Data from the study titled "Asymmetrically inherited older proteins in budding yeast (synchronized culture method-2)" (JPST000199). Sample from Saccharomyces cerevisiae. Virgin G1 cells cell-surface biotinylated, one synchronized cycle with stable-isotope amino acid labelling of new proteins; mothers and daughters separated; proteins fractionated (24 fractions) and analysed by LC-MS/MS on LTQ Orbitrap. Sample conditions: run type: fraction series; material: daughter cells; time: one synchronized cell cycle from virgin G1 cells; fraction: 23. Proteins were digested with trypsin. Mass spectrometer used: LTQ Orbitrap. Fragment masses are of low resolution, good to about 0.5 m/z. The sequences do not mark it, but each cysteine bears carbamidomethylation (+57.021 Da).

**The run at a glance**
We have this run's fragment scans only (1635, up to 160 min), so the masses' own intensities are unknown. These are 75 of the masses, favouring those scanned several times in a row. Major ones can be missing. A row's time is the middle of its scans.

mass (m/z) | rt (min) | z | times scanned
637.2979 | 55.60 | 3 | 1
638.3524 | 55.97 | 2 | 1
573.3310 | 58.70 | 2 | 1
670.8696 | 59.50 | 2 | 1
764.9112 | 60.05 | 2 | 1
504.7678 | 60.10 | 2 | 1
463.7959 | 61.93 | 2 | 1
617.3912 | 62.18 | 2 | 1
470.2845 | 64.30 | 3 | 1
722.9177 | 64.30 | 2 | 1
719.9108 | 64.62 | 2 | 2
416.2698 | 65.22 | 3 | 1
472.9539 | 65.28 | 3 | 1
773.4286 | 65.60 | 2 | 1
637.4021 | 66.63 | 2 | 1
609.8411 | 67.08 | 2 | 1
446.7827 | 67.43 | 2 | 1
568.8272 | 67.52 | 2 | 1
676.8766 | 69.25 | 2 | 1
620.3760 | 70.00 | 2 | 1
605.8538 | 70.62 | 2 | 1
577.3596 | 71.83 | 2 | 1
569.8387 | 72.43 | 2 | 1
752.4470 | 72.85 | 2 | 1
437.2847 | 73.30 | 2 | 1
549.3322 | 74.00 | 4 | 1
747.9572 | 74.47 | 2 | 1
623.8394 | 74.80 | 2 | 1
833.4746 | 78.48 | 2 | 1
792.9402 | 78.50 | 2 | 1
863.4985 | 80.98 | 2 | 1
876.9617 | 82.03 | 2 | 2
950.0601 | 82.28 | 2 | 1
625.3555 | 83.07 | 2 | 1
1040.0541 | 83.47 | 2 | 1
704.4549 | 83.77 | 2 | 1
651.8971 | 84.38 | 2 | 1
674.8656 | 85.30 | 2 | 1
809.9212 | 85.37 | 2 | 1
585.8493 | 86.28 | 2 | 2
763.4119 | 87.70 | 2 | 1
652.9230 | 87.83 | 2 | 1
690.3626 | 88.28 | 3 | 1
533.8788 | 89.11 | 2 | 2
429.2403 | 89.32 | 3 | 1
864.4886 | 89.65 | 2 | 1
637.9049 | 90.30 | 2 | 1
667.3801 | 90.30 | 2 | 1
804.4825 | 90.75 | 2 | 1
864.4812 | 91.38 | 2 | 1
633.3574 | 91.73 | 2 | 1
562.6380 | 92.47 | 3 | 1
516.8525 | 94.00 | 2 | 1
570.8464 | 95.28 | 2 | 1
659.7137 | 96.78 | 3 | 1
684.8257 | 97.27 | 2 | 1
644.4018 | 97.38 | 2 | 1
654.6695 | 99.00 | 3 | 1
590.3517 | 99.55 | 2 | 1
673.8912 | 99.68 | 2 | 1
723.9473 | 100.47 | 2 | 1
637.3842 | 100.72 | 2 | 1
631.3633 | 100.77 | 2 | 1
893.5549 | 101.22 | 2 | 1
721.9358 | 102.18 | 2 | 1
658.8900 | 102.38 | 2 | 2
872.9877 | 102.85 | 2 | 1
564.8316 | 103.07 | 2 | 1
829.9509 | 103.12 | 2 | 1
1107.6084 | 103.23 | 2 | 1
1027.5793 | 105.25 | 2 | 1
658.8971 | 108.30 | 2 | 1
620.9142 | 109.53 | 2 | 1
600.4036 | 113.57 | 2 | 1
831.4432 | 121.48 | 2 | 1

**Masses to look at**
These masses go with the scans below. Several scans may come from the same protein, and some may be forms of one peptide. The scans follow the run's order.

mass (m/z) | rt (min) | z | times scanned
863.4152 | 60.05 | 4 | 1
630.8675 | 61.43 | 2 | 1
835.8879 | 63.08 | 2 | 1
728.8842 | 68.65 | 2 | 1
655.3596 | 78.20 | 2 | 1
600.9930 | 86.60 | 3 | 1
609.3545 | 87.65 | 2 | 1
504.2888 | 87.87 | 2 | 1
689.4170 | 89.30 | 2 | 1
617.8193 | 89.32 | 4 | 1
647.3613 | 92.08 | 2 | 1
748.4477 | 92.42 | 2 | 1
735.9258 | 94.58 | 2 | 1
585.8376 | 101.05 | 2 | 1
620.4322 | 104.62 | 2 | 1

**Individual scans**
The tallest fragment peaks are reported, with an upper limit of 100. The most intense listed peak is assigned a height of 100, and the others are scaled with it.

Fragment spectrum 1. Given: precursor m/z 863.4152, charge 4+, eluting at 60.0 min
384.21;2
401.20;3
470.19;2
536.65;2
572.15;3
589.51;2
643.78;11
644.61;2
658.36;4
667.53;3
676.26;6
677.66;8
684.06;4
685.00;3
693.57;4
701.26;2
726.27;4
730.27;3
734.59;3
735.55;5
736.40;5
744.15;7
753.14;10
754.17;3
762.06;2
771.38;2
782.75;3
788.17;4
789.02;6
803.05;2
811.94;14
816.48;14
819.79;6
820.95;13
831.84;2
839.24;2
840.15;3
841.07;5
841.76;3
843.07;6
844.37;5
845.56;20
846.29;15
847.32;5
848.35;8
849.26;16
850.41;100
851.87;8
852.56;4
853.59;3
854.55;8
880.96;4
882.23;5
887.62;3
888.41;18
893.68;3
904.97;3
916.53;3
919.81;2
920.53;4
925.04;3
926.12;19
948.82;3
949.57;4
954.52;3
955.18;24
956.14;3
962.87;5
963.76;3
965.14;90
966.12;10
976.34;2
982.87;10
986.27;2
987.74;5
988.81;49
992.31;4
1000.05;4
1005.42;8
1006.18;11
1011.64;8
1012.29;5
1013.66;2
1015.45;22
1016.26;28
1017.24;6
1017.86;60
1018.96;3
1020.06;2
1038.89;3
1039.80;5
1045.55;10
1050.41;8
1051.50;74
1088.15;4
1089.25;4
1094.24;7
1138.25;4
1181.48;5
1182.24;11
Annotation: 401.20 b4+ | 643.78 y20+++ | 676.26 b7+ | 677.66 y21+++ | 846.29 b18++ | 850.41 y27+++ | 888.41 y28+++ | 926.12 y29+++ | 955.18 y30+++ | 965.14 y20++ | 988.81 y31+++ | 1015.45 y21++ | 1017.86 y32+++ | 1050.41 b22++ | 1051.50 y22++ or y33+++
Sequence: GNQTSTSINSVSSSATPAPSHSSSSLSTTGPGSTHK[+6.0201] - 90%

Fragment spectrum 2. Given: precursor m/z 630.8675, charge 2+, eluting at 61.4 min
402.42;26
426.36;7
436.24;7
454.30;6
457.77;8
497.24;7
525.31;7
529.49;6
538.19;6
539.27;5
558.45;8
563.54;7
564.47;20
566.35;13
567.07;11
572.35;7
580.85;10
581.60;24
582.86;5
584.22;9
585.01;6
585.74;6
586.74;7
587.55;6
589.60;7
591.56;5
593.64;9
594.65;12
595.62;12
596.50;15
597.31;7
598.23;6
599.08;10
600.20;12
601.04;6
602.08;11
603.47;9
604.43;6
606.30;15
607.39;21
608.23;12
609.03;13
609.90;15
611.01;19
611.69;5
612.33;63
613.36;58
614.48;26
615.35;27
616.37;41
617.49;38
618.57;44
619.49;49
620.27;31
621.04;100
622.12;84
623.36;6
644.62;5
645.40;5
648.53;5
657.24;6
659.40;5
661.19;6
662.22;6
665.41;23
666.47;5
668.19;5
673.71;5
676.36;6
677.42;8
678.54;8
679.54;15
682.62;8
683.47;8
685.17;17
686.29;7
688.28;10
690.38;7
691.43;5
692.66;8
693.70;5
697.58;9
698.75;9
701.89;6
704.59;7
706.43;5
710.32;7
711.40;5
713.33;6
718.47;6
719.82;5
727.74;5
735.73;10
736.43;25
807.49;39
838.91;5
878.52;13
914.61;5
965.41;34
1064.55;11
Annotation: 426.36 a5+ | 436.24 b5-H2O+ | 454.30 b5+ | 525.31 b6+ | 564.47 y5+ | 581.60 y12++ | 596.50 b7+ | 597.31 b7+ M+1 | 665.41 y6+ | 666.47 y6+ M+1 | 679.54 b8-H2O+ | 697.58 b8+ | 718.47 y7-H2O+ | 736.43 y7+ | 807.49 y8+ | 878.52 y9+ | 965.41 y10+ | 1064.55 y11+
Sequence: VPVSAAATPSLNK[+6.0201] - 99%

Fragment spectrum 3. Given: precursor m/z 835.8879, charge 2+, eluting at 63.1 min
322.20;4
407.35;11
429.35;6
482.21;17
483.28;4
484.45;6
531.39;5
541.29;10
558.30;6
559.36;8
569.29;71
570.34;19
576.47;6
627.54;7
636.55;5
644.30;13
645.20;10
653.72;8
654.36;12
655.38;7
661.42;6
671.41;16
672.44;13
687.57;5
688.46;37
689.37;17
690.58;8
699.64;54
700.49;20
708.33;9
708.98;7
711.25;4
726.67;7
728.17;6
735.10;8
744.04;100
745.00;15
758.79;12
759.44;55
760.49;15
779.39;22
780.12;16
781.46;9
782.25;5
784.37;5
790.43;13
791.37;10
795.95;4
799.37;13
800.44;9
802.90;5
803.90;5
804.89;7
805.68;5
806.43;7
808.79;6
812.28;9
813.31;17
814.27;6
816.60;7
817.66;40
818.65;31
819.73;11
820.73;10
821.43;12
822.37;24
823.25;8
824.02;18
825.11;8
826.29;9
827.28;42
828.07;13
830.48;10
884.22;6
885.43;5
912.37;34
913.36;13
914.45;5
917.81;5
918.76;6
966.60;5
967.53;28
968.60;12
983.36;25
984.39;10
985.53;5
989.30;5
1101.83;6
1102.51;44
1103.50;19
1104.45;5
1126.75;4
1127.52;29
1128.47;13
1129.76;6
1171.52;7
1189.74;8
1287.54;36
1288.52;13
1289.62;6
Annotation: 558.30 y4-NH3+ | 644.30 y10++ | 688.46 y5+ | 689.37 y5+ M+1 | 708.33 y11++ | 744.04 y12++ | 759.44 y6+ | 760.49 y6+ M+1 | 779.39 y13++ | 813.31 a7+ or y7-NH3+ | 827.28 precursor-H2O++ | 830.48 y7+ | 912.37 b8+ | 913.36 b8+ M+1 | 967.53 y8+ | 968.60 y8+ M+1 | 983.36 b9+ | 984.39 b9+ M+1 | 1127.52 y9+ | 1128.47 y9+ M+1 | 1287.54 y10+ | 1288.52 y10+ M+1
Sequence: IAAQCCHAALSCFR[+6.0201] - 99%

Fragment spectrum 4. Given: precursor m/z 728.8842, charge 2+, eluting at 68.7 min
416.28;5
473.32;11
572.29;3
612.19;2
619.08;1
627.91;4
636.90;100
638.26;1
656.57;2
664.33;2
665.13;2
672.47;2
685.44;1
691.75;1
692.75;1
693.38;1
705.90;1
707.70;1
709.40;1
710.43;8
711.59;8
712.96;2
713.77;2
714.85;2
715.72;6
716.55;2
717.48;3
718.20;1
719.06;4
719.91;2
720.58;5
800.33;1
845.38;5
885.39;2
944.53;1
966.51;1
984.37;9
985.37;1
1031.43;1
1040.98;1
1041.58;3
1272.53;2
Annotation: 416.28 y4+ | 473.32 y5+ | 572.29 y6+ | 627.91 y13-H2O++ | 636.90 y13++ | 672.47 y14++ | 845.38 y8+ | 984.37 b10+ | 985.37 b10+ M+1 | 1041.58 b11+
Sequence: IAPGSSVCIVGPSGR - 99%

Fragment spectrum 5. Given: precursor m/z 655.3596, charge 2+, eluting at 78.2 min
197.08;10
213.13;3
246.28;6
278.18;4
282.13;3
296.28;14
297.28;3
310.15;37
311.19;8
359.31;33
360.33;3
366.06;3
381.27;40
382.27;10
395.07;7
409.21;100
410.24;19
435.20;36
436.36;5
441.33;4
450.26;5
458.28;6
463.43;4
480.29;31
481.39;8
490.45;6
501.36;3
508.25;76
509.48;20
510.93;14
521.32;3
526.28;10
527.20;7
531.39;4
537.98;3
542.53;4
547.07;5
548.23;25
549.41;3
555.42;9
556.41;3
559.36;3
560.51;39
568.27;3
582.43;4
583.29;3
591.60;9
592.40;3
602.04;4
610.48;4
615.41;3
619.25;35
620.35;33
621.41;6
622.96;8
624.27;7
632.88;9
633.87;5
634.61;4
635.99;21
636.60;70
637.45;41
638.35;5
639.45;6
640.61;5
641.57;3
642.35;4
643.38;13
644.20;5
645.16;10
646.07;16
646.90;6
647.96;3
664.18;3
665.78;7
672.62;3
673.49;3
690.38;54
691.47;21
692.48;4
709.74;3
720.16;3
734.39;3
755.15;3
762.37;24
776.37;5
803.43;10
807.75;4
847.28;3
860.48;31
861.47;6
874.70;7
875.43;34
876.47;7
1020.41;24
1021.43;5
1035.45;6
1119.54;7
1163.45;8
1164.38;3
Annotation: -
Sequence: unidentified

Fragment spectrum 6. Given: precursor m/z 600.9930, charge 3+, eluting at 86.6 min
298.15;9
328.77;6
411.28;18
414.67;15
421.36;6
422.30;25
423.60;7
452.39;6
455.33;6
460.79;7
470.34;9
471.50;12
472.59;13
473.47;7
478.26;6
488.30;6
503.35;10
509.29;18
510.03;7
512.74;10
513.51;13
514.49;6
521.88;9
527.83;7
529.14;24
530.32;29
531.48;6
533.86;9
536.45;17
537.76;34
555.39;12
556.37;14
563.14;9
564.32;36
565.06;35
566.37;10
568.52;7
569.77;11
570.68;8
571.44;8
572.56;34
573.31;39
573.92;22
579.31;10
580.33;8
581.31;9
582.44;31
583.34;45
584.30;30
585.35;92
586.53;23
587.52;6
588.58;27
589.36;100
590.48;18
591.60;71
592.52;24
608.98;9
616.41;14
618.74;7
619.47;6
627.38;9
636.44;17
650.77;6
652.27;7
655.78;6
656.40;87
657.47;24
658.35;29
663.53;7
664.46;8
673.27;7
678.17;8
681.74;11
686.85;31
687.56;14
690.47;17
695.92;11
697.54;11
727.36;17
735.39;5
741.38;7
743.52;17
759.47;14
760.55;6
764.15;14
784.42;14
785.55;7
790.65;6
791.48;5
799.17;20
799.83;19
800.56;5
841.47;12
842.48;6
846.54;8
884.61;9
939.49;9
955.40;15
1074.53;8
Annotation: -
Sequence: no confident match

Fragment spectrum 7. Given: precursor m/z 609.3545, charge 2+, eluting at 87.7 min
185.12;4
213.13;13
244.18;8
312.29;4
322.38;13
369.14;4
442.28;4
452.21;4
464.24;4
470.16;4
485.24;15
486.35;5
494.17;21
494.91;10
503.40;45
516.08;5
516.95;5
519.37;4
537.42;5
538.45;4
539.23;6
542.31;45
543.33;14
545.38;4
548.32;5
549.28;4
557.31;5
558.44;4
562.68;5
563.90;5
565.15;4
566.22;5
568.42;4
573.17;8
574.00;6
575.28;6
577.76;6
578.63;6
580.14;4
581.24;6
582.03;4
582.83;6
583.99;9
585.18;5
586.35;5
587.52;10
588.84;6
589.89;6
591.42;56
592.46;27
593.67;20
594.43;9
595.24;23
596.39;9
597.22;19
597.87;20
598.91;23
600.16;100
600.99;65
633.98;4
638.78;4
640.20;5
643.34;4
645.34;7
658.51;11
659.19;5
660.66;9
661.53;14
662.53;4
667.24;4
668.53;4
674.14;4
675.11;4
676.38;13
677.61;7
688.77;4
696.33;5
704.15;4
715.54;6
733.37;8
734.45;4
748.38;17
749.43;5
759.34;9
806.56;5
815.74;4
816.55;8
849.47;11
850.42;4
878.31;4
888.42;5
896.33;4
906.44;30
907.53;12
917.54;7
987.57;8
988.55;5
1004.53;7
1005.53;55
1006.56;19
Annotation: 185.12 a2+ | 213.13 b2+ | 312.29 b3+ | 369.14 b4+ | 452.21 b5-H2O+ | 503.40 y9++ | 539.23 b6-H2O+ | 548.32 y4+ | 557.31 b6+ | 600.16 precursor-H2O++ | 748.38 y6+ | 749.43 y6+ M+1 | 849.47 y7+ | 850.42 y7+ M+1 | 888.42 y8-H2O+ | 906.44 y8+ | 907.53 y8+ M+1 | 987.57 y9-H2O+ | 1005.53 y9+ | 1006.56 y9+ M+1
Sequence: VIVGTSLGYFR[+6.0201] - 99%

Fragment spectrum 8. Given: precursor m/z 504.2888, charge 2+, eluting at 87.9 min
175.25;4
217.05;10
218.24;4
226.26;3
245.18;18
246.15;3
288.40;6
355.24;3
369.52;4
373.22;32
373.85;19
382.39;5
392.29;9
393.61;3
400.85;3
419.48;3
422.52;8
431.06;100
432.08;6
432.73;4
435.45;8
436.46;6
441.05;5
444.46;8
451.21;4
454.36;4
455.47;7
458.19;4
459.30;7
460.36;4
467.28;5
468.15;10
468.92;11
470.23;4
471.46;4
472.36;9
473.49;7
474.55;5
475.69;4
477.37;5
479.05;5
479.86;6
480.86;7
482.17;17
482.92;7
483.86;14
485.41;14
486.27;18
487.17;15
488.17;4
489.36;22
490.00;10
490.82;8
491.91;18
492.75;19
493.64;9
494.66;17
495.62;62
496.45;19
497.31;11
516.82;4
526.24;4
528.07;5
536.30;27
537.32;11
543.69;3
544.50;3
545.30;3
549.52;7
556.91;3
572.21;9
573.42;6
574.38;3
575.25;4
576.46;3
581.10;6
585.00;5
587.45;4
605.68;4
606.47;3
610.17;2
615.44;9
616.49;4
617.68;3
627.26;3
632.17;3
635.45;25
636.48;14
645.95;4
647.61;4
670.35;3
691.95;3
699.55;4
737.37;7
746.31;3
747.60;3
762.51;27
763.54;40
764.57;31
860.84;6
Annotation: 175.25 y1+ | 245.18 b2+ | 355.24 b3-H2O+ | 373.22 b3+ | 431.06 y7++ | 435.45 y3+ | 454.36 b4-H2O+ | 472.36 b4+ | 495.62 precursor-H2O++ | 536.30 y4+ | 537.32 y4+ M+1 | 635.45 y5+ | 763.54 y6+
Sequence: FPQVTFIR - 99%

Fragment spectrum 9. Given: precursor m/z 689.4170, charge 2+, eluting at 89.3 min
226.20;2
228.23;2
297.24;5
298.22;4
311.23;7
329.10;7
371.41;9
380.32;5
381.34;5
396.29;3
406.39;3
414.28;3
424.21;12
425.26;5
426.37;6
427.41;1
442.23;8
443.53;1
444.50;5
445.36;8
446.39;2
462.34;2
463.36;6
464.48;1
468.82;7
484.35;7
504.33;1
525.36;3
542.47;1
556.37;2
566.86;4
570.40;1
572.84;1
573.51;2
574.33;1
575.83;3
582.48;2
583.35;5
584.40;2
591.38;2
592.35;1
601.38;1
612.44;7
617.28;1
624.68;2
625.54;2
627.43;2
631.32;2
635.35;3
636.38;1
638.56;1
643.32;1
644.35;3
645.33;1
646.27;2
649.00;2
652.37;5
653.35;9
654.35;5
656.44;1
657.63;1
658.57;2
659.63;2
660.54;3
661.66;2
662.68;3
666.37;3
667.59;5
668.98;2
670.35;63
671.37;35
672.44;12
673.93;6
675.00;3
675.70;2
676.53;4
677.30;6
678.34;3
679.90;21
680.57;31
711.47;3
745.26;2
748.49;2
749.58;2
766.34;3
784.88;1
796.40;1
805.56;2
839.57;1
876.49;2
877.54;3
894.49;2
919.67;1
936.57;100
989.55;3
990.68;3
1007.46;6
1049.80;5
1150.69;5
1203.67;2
Annotation: 311.23 b3-H2O+ | 329.10 b3+ | 371.41 y3+ | 414.28 a4+ | 424.21 b4-H2O+ | 442.23 b4+ | 468.82 y8++ | 484.35 y4+ | 525.36 y9++ | 612.44 y5+ | 680.57 precursor-H2O++ | 711.47 y6+ | 766.34 b7+ | 876.49 b8-H2O+ | 877.54 b8-NH3+ | 894.49 b8+ | 936.57 y8+ | 989.55 b9-H2O+ | 990.68 b9-NH3+ | 1007.46 b9+ | 1049.80 y9+ | 1150.69 y10+
Sequence: INTLPQVQLPVR - 99%

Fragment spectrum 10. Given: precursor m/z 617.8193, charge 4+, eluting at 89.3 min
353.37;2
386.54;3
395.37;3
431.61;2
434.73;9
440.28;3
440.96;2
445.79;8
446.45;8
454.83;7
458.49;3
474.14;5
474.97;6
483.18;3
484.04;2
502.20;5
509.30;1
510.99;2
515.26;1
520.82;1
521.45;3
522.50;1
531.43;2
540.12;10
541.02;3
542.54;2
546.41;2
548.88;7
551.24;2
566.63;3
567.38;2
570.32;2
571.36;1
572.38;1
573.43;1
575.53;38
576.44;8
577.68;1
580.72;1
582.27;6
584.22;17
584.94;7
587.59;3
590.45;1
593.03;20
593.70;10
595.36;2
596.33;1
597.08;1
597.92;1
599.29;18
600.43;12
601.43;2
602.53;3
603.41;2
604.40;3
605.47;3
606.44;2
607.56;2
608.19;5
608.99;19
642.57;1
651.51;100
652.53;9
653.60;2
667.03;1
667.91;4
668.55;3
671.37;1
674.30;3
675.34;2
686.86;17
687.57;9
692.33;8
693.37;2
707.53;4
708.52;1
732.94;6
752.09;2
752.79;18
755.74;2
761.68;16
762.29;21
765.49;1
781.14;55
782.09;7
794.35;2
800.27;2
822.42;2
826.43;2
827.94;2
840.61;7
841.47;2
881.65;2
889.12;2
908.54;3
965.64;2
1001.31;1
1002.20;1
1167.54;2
Annotation: 584.22 y10++ | 651.51 b12++ | 781.14 b14++
Sequence: AAEIQM[+15.9949]VTVNNNIM[+15.9949]AAPVMYKK - 30% or AAEIQM[+15.9949]VTVNNNIMAAPVM[+15.9949]YKK - 10%
Too few site-determining ions to place the modification firmly.

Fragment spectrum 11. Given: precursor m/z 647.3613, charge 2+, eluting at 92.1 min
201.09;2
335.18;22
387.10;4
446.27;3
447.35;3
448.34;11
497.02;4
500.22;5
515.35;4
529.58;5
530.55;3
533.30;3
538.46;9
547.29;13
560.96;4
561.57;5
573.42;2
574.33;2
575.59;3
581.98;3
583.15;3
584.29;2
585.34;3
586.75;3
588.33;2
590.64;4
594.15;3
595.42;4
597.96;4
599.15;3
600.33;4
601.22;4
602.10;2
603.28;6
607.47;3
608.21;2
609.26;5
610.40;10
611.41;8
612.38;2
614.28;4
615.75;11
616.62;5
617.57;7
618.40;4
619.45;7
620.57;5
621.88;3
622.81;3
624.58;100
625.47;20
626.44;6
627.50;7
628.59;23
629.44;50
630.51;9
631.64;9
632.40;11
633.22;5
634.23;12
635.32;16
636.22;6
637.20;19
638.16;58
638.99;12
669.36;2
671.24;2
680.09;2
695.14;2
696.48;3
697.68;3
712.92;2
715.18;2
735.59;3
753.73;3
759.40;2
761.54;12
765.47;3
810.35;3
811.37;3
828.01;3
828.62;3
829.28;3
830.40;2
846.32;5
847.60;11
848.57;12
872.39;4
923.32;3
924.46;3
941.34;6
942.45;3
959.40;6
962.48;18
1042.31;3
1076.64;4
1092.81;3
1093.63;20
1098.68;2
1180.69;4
Annotation: 201.09 b2+ | 335.18 y3+ | 446.27 b4+ | 448.34 y4+ | 515.35 b5-H2O+ | 533.30 b5+ | 538.46 y10-H2O++ | 547.29 y10++ | 638.16 precursor-H2O++ | 761.54 y7+ | 848.57 y8+ | 962.48 y9+ | 1076.64 y10-NH3+ | 1093.63 y10+ | 1180.69 y11+
Sequence: LSMNSLSLITSK - 99%

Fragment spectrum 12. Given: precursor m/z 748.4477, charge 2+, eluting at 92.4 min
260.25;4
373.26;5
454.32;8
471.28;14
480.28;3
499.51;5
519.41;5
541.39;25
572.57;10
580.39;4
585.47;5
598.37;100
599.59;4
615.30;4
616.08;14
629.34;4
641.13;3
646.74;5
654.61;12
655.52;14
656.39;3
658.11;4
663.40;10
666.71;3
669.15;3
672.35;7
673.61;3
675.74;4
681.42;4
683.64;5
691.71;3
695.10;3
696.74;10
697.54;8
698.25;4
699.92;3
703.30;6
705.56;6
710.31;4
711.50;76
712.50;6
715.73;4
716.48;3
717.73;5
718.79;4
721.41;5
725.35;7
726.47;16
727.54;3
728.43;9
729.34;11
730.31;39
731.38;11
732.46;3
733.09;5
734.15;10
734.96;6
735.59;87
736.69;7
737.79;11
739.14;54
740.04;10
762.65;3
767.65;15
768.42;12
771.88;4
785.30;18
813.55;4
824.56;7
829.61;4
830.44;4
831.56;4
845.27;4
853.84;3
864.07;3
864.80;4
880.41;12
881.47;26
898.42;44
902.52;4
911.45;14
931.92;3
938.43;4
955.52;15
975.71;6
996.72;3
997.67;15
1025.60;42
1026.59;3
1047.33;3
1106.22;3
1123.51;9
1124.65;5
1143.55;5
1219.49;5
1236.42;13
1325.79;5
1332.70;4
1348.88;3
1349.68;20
Annotation: 260.25 y2+ | 373.26 y3+ | 454.32 b5-NH3+ | 471.28 b5+ | 541.39 y5+ | 580.39 y6-H2O+ | 598.37 y6+ | 663.40 y13++ | 672.35 b7+ | 711.50 y7+ | 712.50 y7+ M+1 | 739.14 precursor-H2O++ | 785.30 b8+ | 824.56 y8+ | 880.41 b9-H2O+ | 881.47 b9-NH3+ | 898.42 b9+ | 911.45 y9+ | 938.43 b10-NH3+ | 955.52 b10+ | 1025.60 y10+ | 1026.59 y10+ M+1 | 1123.51 b12+ | 1236.42 b13+ | 1325.79 y13+ | 1332.70 b14-NH3+ | 1349.68 b14+
Sequence: AVSNVNSIIGPALIK - 99%

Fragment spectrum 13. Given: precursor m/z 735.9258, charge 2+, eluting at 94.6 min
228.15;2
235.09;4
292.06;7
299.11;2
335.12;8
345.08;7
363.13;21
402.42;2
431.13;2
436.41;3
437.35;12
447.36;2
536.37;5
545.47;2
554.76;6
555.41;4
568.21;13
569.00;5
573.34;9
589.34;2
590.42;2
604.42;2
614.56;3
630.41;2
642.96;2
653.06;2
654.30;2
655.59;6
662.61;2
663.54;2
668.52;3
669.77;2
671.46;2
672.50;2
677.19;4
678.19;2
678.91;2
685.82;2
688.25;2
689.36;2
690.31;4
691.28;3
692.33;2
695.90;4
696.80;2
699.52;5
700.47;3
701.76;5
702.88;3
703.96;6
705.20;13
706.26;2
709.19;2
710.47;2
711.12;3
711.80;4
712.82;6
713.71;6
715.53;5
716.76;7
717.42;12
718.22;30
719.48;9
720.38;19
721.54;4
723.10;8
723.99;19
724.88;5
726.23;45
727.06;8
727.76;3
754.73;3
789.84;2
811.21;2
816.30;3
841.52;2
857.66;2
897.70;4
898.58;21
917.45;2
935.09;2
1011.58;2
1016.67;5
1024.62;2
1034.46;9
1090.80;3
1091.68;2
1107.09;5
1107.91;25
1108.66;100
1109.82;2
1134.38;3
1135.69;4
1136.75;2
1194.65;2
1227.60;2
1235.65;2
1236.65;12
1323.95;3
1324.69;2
Annotation: -
Sequence: no confident match

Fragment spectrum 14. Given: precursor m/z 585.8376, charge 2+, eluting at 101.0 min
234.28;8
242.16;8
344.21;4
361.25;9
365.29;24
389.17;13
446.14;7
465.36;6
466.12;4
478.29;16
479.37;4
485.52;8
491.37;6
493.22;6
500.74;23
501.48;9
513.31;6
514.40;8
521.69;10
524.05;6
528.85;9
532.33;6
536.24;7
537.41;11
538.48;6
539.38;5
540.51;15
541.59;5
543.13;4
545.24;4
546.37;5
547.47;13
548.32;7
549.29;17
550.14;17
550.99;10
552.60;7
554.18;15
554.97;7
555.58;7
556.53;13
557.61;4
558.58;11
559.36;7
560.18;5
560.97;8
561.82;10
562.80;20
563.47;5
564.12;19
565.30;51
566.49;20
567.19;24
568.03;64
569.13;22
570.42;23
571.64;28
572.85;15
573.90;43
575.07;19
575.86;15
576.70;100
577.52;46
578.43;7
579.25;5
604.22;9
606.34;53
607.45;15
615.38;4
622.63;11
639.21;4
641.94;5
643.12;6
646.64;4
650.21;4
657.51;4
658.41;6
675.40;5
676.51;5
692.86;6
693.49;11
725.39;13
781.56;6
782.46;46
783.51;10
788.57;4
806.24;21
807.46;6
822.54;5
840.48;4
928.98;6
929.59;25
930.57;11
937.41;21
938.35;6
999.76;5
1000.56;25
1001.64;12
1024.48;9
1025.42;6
Annotation: 242.16 b3+ | 361.25 a4+ | 389.17 b4+ | 446.14 b5+ | 500.74 y10++ | 537.41 y5-H2O+ | 576.70 precursor-H2O++ | 725.39 y7+ | 782.46 y8+ | 783.51 y8+ M+1 | 929.59 y9+ | 930.57 y9+ M+1 | 1000.56 y10+ or b11-H2O+
Sequence: GIAFGLGAIMSK[+6.0201] - 99%

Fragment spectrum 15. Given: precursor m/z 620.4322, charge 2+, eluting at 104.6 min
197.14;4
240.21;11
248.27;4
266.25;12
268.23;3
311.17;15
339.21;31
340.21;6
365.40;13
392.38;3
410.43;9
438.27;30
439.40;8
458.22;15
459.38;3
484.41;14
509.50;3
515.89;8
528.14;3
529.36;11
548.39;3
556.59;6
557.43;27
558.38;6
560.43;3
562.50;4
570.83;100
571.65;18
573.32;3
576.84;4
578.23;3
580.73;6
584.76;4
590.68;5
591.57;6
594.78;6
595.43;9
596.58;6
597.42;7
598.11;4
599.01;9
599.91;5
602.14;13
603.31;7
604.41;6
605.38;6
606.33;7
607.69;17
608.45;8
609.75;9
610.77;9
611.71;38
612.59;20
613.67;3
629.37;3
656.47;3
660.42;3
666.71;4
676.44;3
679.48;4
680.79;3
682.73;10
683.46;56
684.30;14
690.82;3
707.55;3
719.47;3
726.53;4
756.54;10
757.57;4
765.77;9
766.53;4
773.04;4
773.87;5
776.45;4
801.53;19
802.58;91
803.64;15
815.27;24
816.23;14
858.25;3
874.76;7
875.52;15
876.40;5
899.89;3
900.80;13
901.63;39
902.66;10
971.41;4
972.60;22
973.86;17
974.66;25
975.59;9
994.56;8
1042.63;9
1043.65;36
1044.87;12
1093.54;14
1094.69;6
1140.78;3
Annotation: -
Sequence: unassigned

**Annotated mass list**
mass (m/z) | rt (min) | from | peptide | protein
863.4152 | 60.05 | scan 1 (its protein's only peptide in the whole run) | GNQTSTSINSVSSSATPAPSHSSSSLSTTGPGSTHK[+6.0201] | PSD2 (rests on one peptide)
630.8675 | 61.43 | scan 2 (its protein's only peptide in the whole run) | VPVSAAATPSLNK[+6.0201] | GAL11 (rests on one peptide)
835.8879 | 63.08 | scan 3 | IAAQCCHAALSCFR[+6.0201] | PTH2
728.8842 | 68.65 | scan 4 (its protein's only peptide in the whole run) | IAPGSSVCIVGPSGR | MDL2 (rests on one peptide)
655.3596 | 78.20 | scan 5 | not assigned | -
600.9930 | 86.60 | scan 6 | not assigned | -
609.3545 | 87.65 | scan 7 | VIVGTSLGYFR[+6.0201] | CTF4
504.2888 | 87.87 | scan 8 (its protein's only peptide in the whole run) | FPQVTFIR | PHA2 (rests on one peptide)
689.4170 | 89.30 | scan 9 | INTLPQVQLPVR | ECM29
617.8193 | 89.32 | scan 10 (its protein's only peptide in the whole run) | AAEIQM[+15.9949]VTVNNNIM[+15.9949]AAPVMYKK (only a guess) | YPR196W, if the peptide is right (rests on one peptide)
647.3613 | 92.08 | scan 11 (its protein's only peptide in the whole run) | LSMNSLSLITSK | INO80 (rests on one peptide)
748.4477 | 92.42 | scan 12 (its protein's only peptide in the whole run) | AVSNVNSIIGPALIK | ERR1 (or a close relative) (rests on one peptide)
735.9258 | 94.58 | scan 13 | not assigned | -
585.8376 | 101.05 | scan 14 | GIAFGLGAIMSK[+6.0201] | ECM29
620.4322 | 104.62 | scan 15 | not assigned | -

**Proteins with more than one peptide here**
- Scans 9 and 14: 2 peptides of Proteasome component ECM29 (ECM29, P38737). These scans cover residues 67-78 and 1114-1125 of its 1868 residues.